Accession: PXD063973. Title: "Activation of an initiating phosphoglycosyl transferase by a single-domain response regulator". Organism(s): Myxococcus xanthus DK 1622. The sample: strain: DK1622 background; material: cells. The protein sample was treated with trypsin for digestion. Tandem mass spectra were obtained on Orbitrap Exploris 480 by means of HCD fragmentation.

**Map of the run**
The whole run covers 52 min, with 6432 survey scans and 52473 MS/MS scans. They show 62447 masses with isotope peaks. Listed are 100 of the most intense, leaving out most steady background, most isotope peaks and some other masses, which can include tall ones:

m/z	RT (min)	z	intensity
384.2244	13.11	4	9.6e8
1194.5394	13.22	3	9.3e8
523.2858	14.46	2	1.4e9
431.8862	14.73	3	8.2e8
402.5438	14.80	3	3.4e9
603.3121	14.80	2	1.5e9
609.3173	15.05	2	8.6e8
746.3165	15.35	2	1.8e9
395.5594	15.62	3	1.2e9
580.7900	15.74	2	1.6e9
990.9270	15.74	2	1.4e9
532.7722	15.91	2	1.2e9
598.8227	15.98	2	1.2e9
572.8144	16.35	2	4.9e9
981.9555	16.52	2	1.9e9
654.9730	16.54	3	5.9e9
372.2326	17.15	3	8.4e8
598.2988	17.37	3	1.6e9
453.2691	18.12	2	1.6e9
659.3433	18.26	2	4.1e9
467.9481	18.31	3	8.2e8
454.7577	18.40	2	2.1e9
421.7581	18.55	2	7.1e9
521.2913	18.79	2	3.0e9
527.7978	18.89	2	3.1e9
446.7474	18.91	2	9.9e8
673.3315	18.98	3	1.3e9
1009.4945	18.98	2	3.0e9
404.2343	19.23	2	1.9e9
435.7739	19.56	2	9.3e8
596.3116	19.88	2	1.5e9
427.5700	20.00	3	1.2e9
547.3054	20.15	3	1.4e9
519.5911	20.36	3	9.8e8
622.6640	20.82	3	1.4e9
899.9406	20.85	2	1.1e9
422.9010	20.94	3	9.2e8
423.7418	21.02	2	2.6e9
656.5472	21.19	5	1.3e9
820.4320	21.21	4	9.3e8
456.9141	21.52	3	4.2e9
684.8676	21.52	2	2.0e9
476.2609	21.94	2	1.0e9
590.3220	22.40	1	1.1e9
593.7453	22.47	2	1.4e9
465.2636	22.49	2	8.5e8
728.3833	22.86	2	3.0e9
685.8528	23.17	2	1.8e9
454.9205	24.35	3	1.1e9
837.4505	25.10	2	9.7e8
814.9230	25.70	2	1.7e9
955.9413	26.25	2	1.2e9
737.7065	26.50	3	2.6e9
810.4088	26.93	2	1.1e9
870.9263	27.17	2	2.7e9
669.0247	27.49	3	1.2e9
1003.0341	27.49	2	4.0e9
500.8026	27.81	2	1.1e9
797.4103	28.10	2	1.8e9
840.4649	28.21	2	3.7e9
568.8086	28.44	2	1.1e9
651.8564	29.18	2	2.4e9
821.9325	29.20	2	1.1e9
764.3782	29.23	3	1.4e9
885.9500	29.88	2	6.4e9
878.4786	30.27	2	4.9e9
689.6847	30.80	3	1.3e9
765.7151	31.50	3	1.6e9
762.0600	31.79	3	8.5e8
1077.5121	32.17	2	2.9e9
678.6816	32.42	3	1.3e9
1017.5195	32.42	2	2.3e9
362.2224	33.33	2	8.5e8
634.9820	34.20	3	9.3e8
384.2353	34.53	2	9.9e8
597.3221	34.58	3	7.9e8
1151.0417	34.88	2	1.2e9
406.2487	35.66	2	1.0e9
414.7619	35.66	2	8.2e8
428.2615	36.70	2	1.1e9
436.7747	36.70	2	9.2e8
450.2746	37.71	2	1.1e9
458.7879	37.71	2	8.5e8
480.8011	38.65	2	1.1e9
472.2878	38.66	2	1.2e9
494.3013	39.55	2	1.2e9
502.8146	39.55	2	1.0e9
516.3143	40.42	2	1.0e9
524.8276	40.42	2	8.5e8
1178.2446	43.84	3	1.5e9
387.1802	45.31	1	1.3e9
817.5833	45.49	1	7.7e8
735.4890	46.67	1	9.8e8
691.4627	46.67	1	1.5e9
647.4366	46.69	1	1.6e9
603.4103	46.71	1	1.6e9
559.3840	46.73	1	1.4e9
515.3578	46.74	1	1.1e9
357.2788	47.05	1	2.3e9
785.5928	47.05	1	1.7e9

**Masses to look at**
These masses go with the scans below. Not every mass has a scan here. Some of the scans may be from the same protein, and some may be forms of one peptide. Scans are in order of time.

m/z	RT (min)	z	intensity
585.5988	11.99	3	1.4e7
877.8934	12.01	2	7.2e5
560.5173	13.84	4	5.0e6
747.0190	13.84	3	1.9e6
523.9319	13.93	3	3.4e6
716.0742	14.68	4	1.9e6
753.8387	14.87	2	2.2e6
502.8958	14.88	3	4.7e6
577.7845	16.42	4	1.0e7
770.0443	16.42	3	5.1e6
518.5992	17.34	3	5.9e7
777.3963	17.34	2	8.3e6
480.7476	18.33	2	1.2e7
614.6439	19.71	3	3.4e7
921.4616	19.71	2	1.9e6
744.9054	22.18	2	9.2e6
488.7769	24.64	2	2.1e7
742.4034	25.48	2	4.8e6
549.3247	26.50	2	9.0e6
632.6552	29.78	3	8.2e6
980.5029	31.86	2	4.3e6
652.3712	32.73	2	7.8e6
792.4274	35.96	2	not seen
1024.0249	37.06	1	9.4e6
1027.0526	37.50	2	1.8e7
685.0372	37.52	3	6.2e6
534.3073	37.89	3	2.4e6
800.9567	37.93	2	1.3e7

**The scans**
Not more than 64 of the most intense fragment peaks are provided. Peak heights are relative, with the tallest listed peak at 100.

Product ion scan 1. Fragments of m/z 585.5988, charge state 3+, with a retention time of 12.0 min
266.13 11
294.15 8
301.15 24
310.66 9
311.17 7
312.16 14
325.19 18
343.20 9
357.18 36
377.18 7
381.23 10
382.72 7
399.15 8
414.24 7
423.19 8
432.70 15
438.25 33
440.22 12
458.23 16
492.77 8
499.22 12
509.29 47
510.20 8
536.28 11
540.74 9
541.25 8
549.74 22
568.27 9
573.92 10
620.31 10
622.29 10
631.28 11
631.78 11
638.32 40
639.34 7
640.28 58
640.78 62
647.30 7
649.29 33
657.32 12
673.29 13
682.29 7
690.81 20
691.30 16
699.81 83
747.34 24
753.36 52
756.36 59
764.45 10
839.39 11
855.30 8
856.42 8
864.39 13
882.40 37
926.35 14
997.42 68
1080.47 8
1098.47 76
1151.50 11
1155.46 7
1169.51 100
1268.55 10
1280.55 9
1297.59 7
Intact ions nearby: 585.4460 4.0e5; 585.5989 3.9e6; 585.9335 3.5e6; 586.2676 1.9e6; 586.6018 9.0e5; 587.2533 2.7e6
Fragment assignments: 381.23 [y3], 438.25 [y4], 509.29 [y5], 638.32 [y6], 753.36 [y7], 377.18 [y7++], 882.40 [y8], 997.42 [y9], 499.22 [y9++], 1098.47 [y10], 549.74 [y10++], 1169.51 [y11], 649.29 [y12++], 699.81 [y13++], 756.36 [y14++], 357.18 [b3], 458.23 [b4], 657.32 [b6], 620.31 [y6-H2O], 310.66 [y6-H2O++], 864.39 [y8-H2O], 432.70 [y8-H2O++], 1080.47 [y10-H2O], 540.74 [y10-H2O++], 1151.50 [y11-H2O], 1280.55 [y12-NH3], 640.78 [y12-NH3++], 690.81 [y13-H2O++], 691.30 [y13-NH3++], 747.34 [y14-H2O++], 440.22 [b4-H2O], 568.27 [b5-H2O], 266.13 [AGH internal], 301.15 [TQA internal], 325.19 [QLT-H2O internal], 343.20 [QLT internal]
Call: DQLTQATDEDEAGHPK, 99%

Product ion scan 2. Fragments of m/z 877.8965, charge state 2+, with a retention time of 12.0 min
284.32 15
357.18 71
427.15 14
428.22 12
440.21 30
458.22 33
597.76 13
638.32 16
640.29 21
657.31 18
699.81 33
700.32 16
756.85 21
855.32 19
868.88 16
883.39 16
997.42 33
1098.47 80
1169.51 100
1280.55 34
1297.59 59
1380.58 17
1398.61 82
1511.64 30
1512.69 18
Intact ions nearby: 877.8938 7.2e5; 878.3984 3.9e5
Same neutral mass as scan 1, in a different charge state and at about the same time. Recurring here: scan 1's b3, b4, b6, y6, y9, y10, y11 and y13++.
Fragment assignments: 638.32 [y6], 997.42 [y9], 1098.47 [y10], 1169.51 [y11], 1297.59 [y12], 1398.61 [y13], 699.81 [y13++], 357.18 [b3], 458.22 [b4], 657.31 [b6], 1511.64 [b14], 1280.55 [y12-NH3], 1380.58 [y13-H2O], 440.21 [b4-H2O], 640.29 [b6-NH3], 868.88 [parent-H2O++]
Call: DQLTQATDEDEAGHPK, 90%

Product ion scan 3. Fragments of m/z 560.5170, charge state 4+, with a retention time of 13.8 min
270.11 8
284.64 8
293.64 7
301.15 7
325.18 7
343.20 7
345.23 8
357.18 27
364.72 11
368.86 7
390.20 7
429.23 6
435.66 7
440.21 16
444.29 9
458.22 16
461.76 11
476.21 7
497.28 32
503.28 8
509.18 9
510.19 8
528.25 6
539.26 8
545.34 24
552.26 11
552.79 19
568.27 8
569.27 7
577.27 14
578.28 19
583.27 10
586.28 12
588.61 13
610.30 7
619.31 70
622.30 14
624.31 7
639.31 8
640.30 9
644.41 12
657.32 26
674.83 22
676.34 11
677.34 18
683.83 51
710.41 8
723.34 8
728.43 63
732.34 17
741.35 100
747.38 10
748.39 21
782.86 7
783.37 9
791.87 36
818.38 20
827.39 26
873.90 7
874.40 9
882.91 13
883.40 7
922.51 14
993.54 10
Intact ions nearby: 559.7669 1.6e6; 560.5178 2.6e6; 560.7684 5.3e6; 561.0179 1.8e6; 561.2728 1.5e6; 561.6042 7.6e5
Compared with scan 2, this peptide measures about 484.26 Da heavier. Shared peaks include that scan's b3, b4 and b6.
Fragment assignments: 390.20 [y3], 503.28 [y4], 728.43 [y6], 364.72 [y6++], 922.51 [y8], 461.76 [y8++], 497.28 [y9++], 619.31 [y11++], 683.83 [y12++], 741.35 [y13++], 791.87 [y14++], 528.25 [y14+++], 827.39 [y15++], 357.18 [b3], 458.22 [b4], 586.28 [b5], 657.32 [b6], 552.79 [y10-H2O++], 610.30 [y11-H2O++], 674.83 [y12-H2O++], 732.34 [y13-H2O++], 782.86 [y14-H2O++], 783.37 [y14-NH3++], 818.38 [y15-H2O++], 882.91 [y16-NH3++], 440.21 [b4-H2O], 568.27 [b5-H2O], 639.31 [b6-H2O], 640.30 [b6-NH3], 301.15 [TQA internal], 325.18 [QLT-H2O internal], 343.20 [QLT internal]
Call: DQLTQATDEDEAGHPKLNEK, 99%

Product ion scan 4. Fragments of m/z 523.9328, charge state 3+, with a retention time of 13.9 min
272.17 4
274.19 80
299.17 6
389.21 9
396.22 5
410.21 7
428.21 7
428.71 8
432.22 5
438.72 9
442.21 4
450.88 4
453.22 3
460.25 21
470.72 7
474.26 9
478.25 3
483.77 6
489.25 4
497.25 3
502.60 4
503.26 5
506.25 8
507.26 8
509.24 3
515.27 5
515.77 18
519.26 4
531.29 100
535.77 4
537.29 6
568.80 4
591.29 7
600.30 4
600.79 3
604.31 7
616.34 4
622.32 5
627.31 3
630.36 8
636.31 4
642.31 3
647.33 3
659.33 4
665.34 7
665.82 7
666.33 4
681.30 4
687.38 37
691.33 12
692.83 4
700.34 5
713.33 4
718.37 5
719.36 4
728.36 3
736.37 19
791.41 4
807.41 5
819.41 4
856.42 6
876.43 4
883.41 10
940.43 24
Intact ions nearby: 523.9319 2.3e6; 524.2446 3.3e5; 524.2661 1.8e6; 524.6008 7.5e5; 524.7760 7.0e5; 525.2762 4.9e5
Fragment assignments: 274.19 [y2], 389.21 [y3], 460.25 [y4], 531.29 [y5], 630.36 [y6], 687.38 [y7], 600.79 [y12++], 636.31 [y13++], 700.34 [y14++], 299.17 [b3], 507.26 [b5], 665.34 [b7], 736.37 [b8], 883.41 [b9], 442.21 [b9++], 940.43 [b10], 470.72 [b10++], 591.29 [b13++], 568.80 [y12-CH4SO++], 604.31 [y13-CH4SO++], 627.31 [y13-H2O++], 691.33 [y14-H2O++], 647.33 [b7-H2O], 819.41 [b9-CH4SO], 876.43 [b10-CH4SO], 502.60 [parent-CH4SO+++]
Call: GLQAHGTAM[Oxidation]GVAADVR, 99%

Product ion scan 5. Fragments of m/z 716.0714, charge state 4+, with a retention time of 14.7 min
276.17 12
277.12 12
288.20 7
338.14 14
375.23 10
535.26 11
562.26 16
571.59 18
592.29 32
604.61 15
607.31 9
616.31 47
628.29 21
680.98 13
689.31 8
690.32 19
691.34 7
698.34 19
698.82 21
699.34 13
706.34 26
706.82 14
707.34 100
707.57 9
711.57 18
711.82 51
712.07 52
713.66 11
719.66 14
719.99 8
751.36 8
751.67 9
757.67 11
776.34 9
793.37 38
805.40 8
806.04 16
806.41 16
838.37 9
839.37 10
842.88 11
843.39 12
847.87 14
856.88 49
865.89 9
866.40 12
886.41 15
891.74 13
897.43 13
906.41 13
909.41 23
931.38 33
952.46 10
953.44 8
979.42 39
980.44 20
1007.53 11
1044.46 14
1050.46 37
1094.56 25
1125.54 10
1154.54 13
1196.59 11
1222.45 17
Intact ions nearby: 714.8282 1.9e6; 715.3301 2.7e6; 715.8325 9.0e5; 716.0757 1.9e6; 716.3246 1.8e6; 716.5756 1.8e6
Fragment assignments: 276.17 [y2], 375.23 [y3], 535.26 [y4], 592.29 [y5], 706.34 [y6], 793.37 [y7], 979.42 [y9], 1050.46 [y10], 751.36 [y14++], 865.89 [y16++], 909.41 [y17++], 891.74 [y24+++], 931.38 [b8], 1044.46 [b9], 856.88 [b15++], 571.59 [b15+++], 906.41 [b16++], 604.61 [b16+++], 628.29 [b17+++], 690.32 [b19+++], 776.34 [b22+++], 689.31 [y6-NH3], 847.87 [b15-H2O++], 711.57 [parent-H2O++++], 711.82 [parent-NH3++++], 277.12 [FE internal], 712.07 [parent-NH3++++ iso1], 866.40 [y16++ iso1]
Call: STEEHFEALSNDKSHVAGESNGC[Carbamidomethyl]VTR, 99%

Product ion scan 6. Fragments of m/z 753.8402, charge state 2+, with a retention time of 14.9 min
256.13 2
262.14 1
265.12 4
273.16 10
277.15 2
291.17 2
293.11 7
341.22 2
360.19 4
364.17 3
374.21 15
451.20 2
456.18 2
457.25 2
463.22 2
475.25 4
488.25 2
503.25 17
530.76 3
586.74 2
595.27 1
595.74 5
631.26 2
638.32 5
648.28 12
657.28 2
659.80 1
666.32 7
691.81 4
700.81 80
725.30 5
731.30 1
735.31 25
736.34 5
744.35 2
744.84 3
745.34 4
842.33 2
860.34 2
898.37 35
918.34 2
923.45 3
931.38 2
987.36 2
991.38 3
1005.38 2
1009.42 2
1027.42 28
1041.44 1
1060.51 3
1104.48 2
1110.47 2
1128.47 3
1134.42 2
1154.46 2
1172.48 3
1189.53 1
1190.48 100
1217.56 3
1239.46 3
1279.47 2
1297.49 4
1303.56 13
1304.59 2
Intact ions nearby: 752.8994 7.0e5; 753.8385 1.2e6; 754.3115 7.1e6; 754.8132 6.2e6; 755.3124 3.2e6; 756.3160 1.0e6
Fragment assignments: 262.14 [y2], 463.22 [y4], 923.45 [y8], 1060.51 [y9], 530.76 [y9++], 1189.53 [y10], 595.27 [y10++], 659.80 [y11++], 731.30 [b6], 860.34 [b7], 931.38 [b8], 842.33 [b7-H2O], 744.84 [parent-H2O++], 745.34 [parent-NH3++]
Call: STEEHFEALSNDK, 90%

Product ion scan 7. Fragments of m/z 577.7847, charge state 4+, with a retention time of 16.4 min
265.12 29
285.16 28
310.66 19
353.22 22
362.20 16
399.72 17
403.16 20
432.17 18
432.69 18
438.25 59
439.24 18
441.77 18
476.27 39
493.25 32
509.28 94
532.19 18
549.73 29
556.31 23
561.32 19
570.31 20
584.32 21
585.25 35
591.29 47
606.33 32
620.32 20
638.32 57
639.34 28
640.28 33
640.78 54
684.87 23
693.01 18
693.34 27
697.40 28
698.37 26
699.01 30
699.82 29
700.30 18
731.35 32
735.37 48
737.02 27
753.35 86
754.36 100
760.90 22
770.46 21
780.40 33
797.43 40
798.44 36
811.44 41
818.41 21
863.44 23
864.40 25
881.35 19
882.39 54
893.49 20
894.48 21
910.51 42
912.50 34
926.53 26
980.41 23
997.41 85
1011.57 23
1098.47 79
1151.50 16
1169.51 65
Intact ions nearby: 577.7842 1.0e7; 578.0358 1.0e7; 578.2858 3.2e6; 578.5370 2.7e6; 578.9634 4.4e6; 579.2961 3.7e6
Against scan 2, this peptide measures about 553.33 Da heavier. Recurring here: scan 2's y6, y9, y10, y11 and y13++. Moved by the same mass: that scan's b3 to 910.51 (b8 here), b4 to 1011.57 (b9 here).
Fragment assignments: 438.25 [y4], 509.28 [y5], 638.32 [y6], 753.35 [y7], 882.39 [y8], 997.41 [y9], 1098.47 [y10], 549.73 [y10++], 1169.51 [y11], 585.25 [y11++], 699.82 [y13++], 699.01 [y19+++], 737.02 [y20+++], 285.16 [b3], 797.43 [b7], 910.51 [b8], 1011.57 [b9], 570.31 [b10++], 620.32 [y6-H2O], 310.66 [y6-H2O++], 864.40 [y8-H2O], 432.69 [y8-H2O++], 980.41 [y9-NH3], 1151.50 [y11-H2O], 640.28 [y12-H2O++], 640.78 [y12-NH3++], 780.40 [b7-NH3], 893.49 [b8-NH3], 561.32 [b10-H2O++]
Call: VNAIRDQLTQATDEDEAGHPK, 99%

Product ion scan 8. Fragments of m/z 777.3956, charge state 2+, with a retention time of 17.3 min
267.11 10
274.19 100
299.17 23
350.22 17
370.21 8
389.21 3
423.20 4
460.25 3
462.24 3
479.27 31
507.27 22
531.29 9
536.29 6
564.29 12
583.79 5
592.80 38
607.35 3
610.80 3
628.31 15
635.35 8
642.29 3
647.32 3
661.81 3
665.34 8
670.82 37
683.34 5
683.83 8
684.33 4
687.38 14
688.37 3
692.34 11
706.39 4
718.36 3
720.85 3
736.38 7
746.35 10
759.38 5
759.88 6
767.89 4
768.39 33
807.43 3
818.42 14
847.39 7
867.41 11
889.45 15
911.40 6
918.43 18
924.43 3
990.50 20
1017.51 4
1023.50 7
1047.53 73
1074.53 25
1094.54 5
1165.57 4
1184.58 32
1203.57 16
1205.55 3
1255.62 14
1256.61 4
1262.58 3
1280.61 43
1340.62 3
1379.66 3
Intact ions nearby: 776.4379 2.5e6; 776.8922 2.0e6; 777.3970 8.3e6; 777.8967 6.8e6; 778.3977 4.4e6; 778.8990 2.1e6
Compared with scan 4, the neutral mass is about 16.00 Da lighter. Shared peaks include that scan's b5, b7, b8, y2, y3, y4, y5 and y7. Moved by the same mass, divided by the ion's charge: that scan's b9 to 867.41, b10 to 924.43, y12++ to 592.80, y13++ to 628.31, y14++ to 692.34.
Fragment assignments: 274.19 [y2], 389.21 [y3], 460.25 [y4], 531.29 [y5], 687.38 [y7], 818.42 [y8], 889.45 [y9], 990.50 [y10], 1047.53 [y11], 1184.58 [y12], 592.80 [y12++], 1255.62 [y13], 628.31 [y13++], 692.34 [y14++], 299.17 [b3], 370.21 [b4], 507.27 [b5], 564.29 [b6], 665.34 [b7], 736.38 [b8], 867.41 [b9], 924.43 [b10], 1023.50 [b11], 1094.54 [b12], 1165.57 [b13], 1280.61 [b14], 1379.66 [b15], 583.79 [y12-H2O++], 683.34 [y14-H2O++], 683.83 [y14-NH3++], 647.32 [b7-H2O], 718.36 [b8-H2O], 1262.58 [b14-H2O], 479.27 [a5], 768.39 [parent-H2O++]
Call: GLQAHGTAMGVAADVR, 99%

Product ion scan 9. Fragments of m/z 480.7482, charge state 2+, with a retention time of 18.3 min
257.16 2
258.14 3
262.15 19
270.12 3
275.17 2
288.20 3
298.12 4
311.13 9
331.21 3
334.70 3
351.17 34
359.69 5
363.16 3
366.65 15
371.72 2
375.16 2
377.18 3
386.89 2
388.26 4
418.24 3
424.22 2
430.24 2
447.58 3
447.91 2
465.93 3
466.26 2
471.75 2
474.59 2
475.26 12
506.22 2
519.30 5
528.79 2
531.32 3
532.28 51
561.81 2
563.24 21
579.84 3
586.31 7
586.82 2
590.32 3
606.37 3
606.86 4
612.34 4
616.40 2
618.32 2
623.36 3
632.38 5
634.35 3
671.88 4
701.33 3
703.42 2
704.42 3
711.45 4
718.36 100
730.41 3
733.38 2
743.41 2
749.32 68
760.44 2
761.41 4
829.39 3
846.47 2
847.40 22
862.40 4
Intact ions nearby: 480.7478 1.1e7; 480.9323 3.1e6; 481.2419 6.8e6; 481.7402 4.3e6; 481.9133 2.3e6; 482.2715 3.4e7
Fragment assignments: 331.21 [y3], 418.24 [y4], 475.26 [y5], 532.28 [y6], 718.36 [y7], 359.69 [y7++], 847.40 [y8], 257.16 [y2-NH3], 701.33 [y7-NH3], 351.17 [y7-NH3++], 829.39 [y8-H2O]
Call: IEWGGSGVR, 99%

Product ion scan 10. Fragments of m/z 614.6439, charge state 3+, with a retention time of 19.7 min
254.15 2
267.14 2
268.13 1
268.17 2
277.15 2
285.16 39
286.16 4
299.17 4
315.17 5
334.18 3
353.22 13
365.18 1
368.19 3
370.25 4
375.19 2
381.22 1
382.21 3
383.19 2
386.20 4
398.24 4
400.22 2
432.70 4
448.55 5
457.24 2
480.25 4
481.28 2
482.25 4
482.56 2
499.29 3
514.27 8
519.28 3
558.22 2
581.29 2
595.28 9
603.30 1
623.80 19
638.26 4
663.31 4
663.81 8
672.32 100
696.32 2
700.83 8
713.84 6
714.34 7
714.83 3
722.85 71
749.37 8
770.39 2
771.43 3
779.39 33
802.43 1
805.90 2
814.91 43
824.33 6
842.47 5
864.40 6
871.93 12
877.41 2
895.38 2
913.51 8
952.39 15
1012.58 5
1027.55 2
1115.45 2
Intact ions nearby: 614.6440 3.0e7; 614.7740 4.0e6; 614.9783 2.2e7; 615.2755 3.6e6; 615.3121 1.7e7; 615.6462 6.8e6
Fragment assignments: 519.28 [y4], 749.37 [y6], 375.19 [y6++], 864.40 [y7], 432.70 [y7++], 595.28 [y10++], 623.80 [y11++], 672.32 [y12++], 722.85 [y13++], 779.39 [y14++], 814.91 [y15++], 871.93 [y16++], 285.16 [b3], 398.24 [b4], 499.29 [b5], 663.31 [y12-H2O++], 663.81 [y12-NH3++], 713.84 [y13-H2O++], 770.39 [y14-H2O++], 805.90 [y15-H2O++], 267.14 [b3-H2O], 268.13 [b3-NH3], 381.22 [b4-NH3], 481.28 [b5-H2O], 370.25 [a4], 268.17 [GPI internal], 299.17 [NAI internal], 383.19 [GPID internal], 400.22 [NAIT internal], 480.25 [PGPID internal], 714.34 [y13-H2O++ iso1]
Call: VNAITPGPIDDTEGMRR, 99%
Likely interfering peptide: SQVAAVPDTLAR (2+, m/z 614.34): 315.17 [b3], 386.20 [b4], 457.24 [b5], 771.43 [y7], 842.47 [y8], 913.51 [y9], 1012.58 [y10]

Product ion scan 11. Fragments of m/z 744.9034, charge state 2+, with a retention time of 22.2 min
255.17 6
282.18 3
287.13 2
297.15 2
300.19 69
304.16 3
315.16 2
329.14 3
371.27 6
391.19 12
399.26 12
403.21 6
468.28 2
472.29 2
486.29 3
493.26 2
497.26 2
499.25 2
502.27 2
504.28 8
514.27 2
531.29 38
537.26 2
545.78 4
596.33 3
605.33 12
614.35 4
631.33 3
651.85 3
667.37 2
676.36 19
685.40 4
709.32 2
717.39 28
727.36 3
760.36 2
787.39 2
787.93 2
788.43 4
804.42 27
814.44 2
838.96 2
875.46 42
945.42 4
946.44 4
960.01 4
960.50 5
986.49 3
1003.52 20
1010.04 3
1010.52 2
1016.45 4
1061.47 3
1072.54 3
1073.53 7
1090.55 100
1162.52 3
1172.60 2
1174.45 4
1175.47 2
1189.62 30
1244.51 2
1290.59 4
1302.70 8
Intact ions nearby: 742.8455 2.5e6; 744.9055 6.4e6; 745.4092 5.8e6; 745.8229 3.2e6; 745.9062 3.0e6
Fragment assignments: 304.16 [y2], 391.19 [y3], 504.28 [y4], 605.33 [y5], 676.36 [y6], 804.42 [y7], 875.46 [y8], 1003.52 [y9], 1090.55 [y10], 545.78 [y10++], 1189.62 [y11], 1302.70 [y12], 651.85 [y12++], 300.19 [b3], 399.26 [b4], 486.29 [b5], 614.35 [b6], 685.40 [b7], 287.13 [y2-NH3], 787.39 [y7-NH3], 986.49 [y9-NH3], 493.26 [y9-H2O++], 1072.54 [y10-H2O], 1073.53 [y10-NH3], 537.26 [y10-NH3++], 1172.60 [y11-NH3], 282.18 [b3-H2O], 468.28 [b5-H2O], 667.37 [b7-H2O], 371.27 [a4], 315.16 [VSQ internal]
Call: SVLVSQAQATLSER, 99%

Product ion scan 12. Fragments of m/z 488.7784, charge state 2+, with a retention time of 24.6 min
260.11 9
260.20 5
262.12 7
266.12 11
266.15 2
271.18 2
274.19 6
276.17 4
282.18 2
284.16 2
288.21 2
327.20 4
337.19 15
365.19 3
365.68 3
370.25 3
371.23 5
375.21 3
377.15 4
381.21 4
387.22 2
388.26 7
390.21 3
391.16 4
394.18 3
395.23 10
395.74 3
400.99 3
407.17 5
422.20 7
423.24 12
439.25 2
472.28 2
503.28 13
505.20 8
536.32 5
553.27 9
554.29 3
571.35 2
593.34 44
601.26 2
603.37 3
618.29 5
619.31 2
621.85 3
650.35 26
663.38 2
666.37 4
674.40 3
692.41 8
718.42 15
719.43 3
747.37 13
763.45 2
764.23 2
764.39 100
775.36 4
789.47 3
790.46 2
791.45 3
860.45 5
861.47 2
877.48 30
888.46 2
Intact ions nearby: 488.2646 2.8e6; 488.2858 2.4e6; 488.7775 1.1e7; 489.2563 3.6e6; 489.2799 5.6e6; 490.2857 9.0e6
Fragment assignments: 260.20 [y2], 388.26 [y3], 503.28 [y4], 650.35 [y5], 764.39 [y6], 877.48 [y7], 439.25 [y7++], 327.20 [b3], 371.23 [y3-NH3], 747.37 [y6-NH3], 860.45 [y7-NH3], 262.12 [NF internal], 377.15 [NFD internal], 391.16 [FDQ internal], 505.20 [NFDQ internal]
Call: VLNFDQLK, 99%

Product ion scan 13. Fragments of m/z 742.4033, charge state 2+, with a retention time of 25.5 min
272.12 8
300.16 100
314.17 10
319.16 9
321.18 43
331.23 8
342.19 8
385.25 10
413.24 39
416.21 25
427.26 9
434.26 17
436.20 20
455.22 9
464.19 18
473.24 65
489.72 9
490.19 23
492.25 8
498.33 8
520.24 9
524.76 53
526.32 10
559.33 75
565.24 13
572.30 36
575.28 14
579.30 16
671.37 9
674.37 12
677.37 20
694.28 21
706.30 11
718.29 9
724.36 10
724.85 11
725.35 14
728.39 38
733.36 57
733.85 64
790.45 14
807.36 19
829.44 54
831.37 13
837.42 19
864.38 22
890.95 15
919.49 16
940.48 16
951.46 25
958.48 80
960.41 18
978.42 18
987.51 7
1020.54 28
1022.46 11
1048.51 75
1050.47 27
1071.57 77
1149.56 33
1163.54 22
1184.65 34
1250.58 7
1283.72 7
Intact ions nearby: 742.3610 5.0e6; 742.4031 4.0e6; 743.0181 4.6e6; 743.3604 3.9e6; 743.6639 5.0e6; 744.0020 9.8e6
Fragment assignments: 319.16 [y3], 416.21 [y4], 473.24 [y5], 572.30 [y6], 671.37 [y7], 728.39 [y8], 829.44 [y9], 958.48 [y10], 1071.57 [y11], 1184.65 [y12], 1283.72 [y13], 300.16 [b3], 413.24 [b4], 526.32 [b5], 940.48 [y10-H2O], 385.25 [a4], 498.33 [a5]
Call: AEVLLETGVVGPN[Deamidated]GK, 95%

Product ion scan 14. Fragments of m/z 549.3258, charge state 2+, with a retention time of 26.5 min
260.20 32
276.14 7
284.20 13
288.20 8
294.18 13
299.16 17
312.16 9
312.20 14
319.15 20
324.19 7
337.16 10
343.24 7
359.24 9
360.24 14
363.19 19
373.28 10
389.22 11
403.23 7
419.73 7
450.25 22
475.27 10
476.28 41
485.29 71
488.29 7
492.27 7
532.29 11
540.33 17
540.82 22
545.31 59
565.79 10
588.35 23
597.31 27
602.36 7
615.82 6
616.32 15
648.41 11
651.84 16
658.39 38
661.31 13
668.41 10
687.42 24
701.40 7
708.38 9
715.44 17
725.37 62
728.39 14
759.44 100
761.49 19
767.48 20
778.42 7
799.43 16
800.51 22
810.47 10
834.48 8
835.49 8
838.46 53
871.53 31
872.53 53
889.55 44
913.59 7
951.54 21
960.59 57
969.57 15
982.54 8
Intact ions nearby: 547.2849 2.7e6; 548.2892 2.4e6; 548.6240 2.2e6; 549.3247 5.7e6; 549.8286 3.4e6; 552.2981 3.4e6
Fragment assignments: 260.20 [y2], 373.28 [y3], 648.41 [y5], 761.49 [y6], 889.55 [y7], 960.59 [y8], 337.16 [b3], 450.25 [b4], 597.31 [b5], 299.16 [b5++], 725.37 [b6], 363.19 [b6++], 838.46 [b7], 419.73 [b7++], 951.54 [b8], 872.53 [y7-NH3], 319.15 [b3-H2O], 540.33 [parent-H2O++], 540.82 [parent-NH3++], 276.14 [FQ internal], 389.22 [QLF internal]
Call: HAQLFQLLK, 99%

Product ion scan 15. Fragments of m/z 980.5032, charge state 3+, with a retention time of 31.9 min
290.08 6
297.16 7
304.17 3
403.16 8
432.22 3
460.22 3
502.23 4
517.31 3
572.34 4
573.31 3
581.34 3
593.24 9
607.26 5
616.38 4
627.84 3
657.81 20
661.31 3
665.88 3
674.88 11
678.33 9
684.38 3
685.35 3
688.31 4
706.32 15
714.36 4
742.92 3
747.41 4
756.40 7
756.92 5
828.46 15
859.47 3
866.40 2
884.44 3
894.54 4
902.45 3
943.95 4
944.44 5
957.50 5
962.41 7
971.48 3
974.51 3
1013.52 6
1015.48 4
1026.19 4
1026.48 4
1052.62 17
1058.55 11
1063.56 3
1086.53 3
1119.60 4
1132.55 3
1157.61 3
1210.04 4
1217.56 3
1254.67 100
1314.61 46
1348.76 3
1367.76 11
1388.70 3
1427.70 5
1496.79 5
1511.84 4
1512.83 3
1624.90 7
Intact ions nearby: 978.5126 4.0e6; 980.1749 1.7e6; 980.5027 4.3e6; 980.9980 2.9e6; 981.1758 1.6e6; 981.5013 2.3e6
Fragment assignments: 685.35 [y6], 884.44 [y8], 1015.48 [y9], 1086.53 [y10], 1217.56 [y11], 1314.61 [y12], 657.81 [y12++], 1427.70 [y13], 714.36 [y13++], 943.95 [y17++], 894.54 [b9], 1052.62 [b11], 1348.76 [b14], 674.88 [b14++], 1511.84 [b15], 756.40 [b15++], 1624.90 [b16], 665.88 [b14-H2O++], 747.41 [b15-H2O++], 974.51 [parent-NH3+++], 297.16 [APQ internal], 460.22 [PQAY internal]
Call: KPGASLINISAPQAYLPMAMQAHVC[Carbamidomethyl]AAK as its M+1 isotope, 90%

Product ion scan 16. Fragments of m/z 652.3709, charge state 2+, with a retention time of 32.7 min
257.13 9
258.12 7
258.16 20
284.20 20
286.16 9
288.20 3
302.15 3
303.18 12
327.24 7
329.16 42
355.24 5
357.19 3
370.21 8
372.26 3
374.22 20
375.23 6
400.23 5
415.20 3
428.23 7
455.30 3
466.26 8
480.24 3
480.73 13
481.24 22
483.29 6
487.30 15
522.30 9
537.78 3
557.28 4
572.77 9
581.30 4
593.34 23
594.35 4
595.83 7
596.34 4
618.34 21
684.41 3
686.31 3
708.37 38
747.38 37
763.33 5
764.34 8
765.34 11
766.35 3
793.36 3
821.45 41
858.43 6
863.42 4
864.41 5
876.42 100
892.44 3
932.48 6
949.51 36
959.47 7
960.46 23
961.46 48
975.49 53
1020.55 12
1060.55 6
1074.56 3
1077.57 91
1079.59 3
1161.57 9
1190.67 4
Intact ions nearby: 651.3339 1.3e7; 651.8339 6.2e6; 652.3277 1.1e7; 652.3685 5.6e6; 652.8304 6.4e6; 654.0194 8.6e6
Fragment assignments: 288.20 [y2], 375.23 [y3], 522.30 [y4], 593.34 [y5], 708.37 [y6], 821.45 [y7], 949.51 [y8], 1020.55 [y9], 1077.57 [y10], 595.83 [y11++], 284.20 [b3], 355.24 [b4], 483.29 [b5], 932.48 [y8-NH3], 466.26 [y8-H2O++], 1060.55 [y10-NH3], 327.24 [a4], 455.30 [a5], 257.13 [GAQ internal], 370.21 [LGAQ internal]
Call: LLGAQLDAFSLR, 99%

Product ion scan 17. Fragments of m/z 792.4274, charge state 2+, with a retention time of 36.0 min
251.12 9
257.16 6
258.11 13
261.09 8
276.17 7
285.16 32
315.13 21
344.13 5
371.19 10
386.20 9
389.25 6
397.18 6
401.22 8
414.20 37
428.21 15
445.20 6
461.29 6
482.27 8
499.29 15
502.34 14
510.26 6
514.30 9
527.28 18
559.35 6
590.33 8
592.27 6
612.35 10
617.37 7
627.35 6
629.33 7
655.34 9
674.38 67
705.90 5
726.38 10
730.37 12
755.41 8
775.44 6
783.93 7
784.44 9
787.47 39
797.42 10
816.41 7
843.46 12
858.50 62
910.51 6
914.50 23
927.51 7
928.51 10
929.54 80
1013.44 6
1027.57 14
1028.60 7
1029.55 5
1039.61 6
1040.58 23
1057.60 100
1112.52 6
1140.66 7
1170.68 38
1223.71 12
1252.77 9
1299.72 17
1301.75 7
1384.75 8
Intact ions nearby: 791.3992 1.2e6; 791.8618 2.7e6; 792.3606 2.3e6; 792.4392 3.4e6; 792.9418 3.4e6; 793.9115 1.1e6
Fragment assignments: 674.38 [y6], 787.47 [y7], 858.50 [y8], 929.54 [y9], 655.34 [b6], 726.38 [b7], 797.42 [b8], 910.51 [b9], 627.35 [a6], 783.93 [parent-NH3++], 482.27 [PAALE internal]
Call: DLEVTPAALEALVDK, 45%; else anything else, 55%

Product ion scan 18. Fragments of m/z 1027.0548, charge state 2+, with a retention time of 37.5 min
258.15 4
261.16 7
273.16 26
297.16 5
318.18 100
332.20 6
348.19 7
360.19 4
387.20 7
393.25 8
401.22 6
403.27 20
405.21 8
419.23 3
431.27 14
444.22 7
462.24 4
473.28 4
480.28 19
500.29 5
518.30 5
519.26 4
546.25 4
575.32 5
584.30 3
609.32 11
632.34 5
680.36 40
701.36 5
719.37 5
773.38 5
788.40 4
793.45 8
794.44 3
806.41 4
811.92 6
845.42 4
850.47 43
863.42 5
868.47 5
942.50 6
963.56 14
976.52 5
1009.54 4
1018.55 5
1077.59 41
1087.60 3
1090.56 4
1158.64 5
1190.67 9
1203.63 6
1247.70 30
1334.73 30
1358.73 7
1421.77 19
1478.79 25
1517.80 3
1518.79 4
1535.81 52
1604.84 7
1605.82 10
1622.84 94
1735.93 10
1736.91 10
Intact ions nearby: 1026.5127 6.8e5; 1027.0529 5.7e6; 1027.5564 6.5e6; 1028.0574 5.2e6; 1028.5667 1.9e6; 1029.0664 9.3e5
Fragment assignments: 393.25 [y3], 480.28 [y4], 609.32 [y5], 680.36 [y6], 793.45 [y7], 850.47 [y8], 963.56 [y9], 1077.59 [y10], 1190.67 [y11], 1247.70 [y12], 1334.73 [y13], 1421.77 [y14], 1478.79 [y15], 1535.81 [y16], 1622.84 [y17], 811.92 [y17++], 1735.93 [y18], 868.47 [y18++], 318.18 [b3], 431.27 [b4], 518.30 [b5], 575.32 [b6], 632.34 [b7], 719.37 [b8], 806.41 [b9], 863.42 [b10], 976.52 [b11], 1090.56 [b12], 1203.63 [b13], 1517.80 [y16-H2O], 1518.79 [y16-NH3], 1604.84 [y17-H2O], 1605.82 [y17-NH3], 500.29 [b5-H2O], 701.36 [b8-H2O], 788.40 [b9-H2O], 845.42 [b10-H2O], 403.27 [a4], 1018.55 [parent-NH3++], 258.15 [ISG internal], 261.16 [FI internal], 332.20 [AFI internal], 348.19 [FIS internal], 405.21 [FISG internal], 419.23 [AFIS internal]
Call: VAFISGGSSGINLGIAESFVK, 99%

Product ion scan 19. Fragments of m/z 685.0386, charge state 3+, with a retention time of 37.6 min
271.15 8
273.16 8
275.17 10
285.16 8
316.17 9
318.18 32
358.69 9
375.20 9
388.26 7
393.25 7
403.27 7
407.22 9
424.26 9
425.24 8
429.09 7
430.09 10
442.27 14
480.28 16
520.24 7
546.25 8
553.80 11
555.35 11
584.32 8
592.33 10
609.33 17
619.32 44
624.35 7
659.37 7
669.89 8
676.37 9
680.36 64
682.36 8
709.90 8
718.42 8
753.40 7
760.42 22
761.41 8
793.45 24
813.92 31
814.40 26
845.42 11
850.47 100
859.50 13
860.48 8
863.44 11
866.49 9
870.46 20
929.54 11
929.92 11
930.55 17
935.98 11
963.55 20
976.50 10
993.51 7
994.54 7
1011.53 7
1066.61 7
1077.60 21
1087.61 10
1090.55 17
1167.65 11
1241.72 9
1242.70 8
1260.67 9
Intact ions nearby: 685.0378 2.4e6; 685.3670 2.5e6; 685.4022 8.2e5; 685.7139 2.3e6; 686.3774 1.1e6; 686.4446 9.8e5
The same neutral mass as scan 18, in a different charge state and at about the same time. The peaks in common include scan 18's y3, y4, y5, y6, y7, y8, y9 and y10.
Fragment assignments: 393.25 [y3], 480.28 [y4], 609.33 [y5], 680.36 [y6], 793.45 [y7], 850.47 [y8], 963.55 [y9], 1077.60 [y10], 624.35 [y12++], 318.18 [b3], 863.44 [b10], 976.50 [b11], 1090.55 [b12], 1260.67 [b14], 845.42 [b10-H2O], 285.16 [GIN internal]
Call: VAFISGGSSGINLGIAESFVK, 99%
Likely interfering peptide: RTDFVPPPTLAVTEELLR (3+, m/z 685.38): 619.32 [b5], 659.37 [y5], 760.42 [y6], 1011.53 [b9]

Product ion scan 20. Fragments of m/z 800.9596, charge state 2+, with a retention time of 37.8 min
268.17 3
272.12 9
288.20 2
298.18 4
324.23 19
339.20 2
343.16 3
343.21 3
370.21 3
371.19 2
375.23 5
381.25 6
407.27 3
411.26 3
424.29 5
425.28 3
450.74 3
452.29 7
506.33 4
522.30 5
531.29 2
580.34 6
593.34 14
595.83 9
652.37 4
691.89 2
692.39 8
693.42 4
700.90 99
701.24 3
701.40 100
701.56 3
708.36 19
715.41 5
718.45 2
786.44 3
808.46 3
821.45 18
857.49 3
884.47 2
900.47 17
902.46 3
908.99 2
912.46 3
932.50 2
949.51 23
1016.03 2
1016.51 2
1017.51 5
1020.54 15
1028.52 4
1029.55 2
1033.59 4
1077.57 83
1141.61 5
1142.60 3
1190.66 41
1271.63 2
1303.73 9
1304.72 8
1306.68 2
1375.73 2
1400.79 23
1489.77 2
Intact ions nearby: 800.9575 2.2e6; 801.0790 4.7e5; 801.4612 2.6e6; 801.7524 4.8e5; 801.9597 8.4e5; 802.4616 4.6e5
Against scan 16, the neutral mass is about 297.18 Da heavier. Recurring here: scan 16's y4, y5, y6, y7, y8, y9, y10 and y11++.
Fragment assignments: 288.20 [y2], 375.23 [y3], 522.30 [y4], 593.34 [y5], 708.36 [y6], 821.45 [y7], 949.51 [y8], 1020.54 [y9], 1077.57 [y10], 1190.66 [y11], 595.83 [y11++], 1303.73 [y12], 652.37 [y12++], 1400.79 [y13], 700.90 [y13++], 298.18 [b3], 411.26 [b4], 691.89 [y13-H2O++], 506.33 [b5-H2O], 324.23 [PLL internal], 370.21 [LGAQ internal], 381.25 [PLLG internal], 452.29 [PLLGA internal], 580.34 [PLLGAQ internal], 701.40 [y13++ iso1]
Call: TVPLLGAQLDAFSLR, 99%
Likely interfering peptide: DVGVDVLTLGQYLQPSQYHLR (3+, m/z 801.09): 272.12 [b3], 371.19 [b4], 900.47 [y7], 1028.52 [y8], 1141.61 [y9]

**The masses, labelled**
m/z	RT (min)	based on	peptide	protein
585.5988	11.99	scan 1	DQLTQATDEDEAGHPK	Uncharacterized protein (Q1CWH6)
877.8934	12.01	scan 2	DQLTQATDEDEAGHPK	Uncharacterized protein (Q1CWH6)
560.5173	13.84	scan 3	DQLTQATDEDEAGHPKLNEK	Uncharacterized protein (Q1CWH6)
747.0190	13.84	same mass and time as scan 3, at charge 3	DQLTQATDEDEAGHPKLNEK	Uncharacterized protein (Q1CWH6)
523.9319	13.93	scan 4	GLQAHGTAM[Oxidation]GVAADVR	Oxidoreductase, short chain dehydrogenase/reductase family (Q1D048)
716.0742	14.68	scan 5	STEEHFEALSNDKSHVAGESNGC[Carbamidomethyl]VTR	Uncharacterized protein (Q1CWH6)
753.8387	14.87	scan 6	STEEHFEALSNDK	Uncharacterized protein (Q1CWH6)
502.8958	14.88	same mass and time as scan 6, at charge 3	STEEHFEALSNDK	Uncharacterized protein (Q1CWH6)
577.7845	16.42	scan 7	VNAIRDQLTQATDEDEAGHPK	Uncharacterized protein (Q1CWH6)
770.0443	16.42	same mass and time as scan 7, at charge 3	VNAIRDQLTQATDEDEAGHPK	Uncharacterized protein (Q1CWH6)
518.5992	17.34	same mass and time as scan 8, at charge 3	GLQAHGTAMGVAADVR	Oxidoreductase, short chain dehydrogenase/reductase family (Q1D048)
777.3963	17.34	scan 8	GLQAHGTAMGVAADVR	Oxidoreductase, short chain dehydrogenase/reductase family (Q1D048)
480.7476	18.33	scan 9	IEWGGSGVR	Oxidoreductase, short chain dehydrogenase/reductase family (Q1D048)
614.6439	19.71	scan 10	VNAITPGPIDDTEGMRR	Oxidoreductase, short chain dehydrogenase/reductase family (Q1D048)
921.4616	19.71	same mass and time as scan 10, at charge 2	VNAITPGPIDDTEGMRR	Oxidoreductase, short chain dehydrogenase/reductase family (Q1D048)
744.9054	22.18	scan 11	SVLVSQAQATLSER	Uncharacterized protein (Q1D5A4)
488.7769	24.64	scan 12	VLNFDQLK	Uncharacterized protein (Q1CWH6)
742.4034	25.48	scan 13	AEVLLETGVVGPN[Deamidated]GK	Uncharacterized protein (Q1D5A4)
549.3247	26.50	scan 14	HAQLFQLLK	Uncharacterized protein (Q1CWH6)
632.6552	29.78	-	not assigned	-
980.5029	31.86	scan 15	KPGASLINISAPQAYLPMAMQAHVC[Carbamidomethyl]AAK as its M+1 isotope	Oxidoreductase, short chain dehydrogenase/reductase family (Q1D048)
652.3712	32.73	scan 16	LLGAQLDAFSLR	Uncharacterized protein (Q1CWH6)
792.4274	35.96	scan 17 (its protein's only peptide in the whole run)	DLEVTPAALEALVDK (only a guess)	clpC, if the peptide is right (rests on one peptide)
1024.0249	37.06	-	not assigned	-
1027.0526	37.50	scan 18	VAFISGGSSGINLGIAESFVK	Oxidoreductase, short chain dehydrogenase/reductase family (Q1D048)
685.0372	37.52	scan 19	VAFISGGSSGINLGIAESFVK	Oxidoreductase, short chain dehydrogenase/reductase family (Q1D048)
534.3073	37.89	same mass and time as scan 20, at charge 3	TVPLLGAQLDAFSLR	Uncharacterized protein (Q1CWH6)
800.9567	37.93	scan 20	TVPLLGAQLDAFSLR	Uncharacterized protein (Q1CWH6)

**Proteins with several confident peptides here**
- Scans 1, 2, 3, 5, 6, 7, 12, 14, 16 and 20: 9 peptides of Uncharacterized protein (MXAN_7134, Q1CWH6). These scans cover residues 2-27, 137-144, 168-176 and 192-231 of its 258 residues.
- Scans 4, 8, 9, 10, 15, 18 and 19: 5 peptides of Oxidoreductase, short chain dehydrogenase/reductase family (MXAN_5838, Q1D048). These scans cover residues 15-35, 56-71, 137-164 and 176-201 of its 267 residues.
- Scans 11 and 13: 2 peptides of Uncharacterized protein (MXAN_3989, Q1D5A4). These scans cover residues 89-102 and 153-167 of its 205 residues.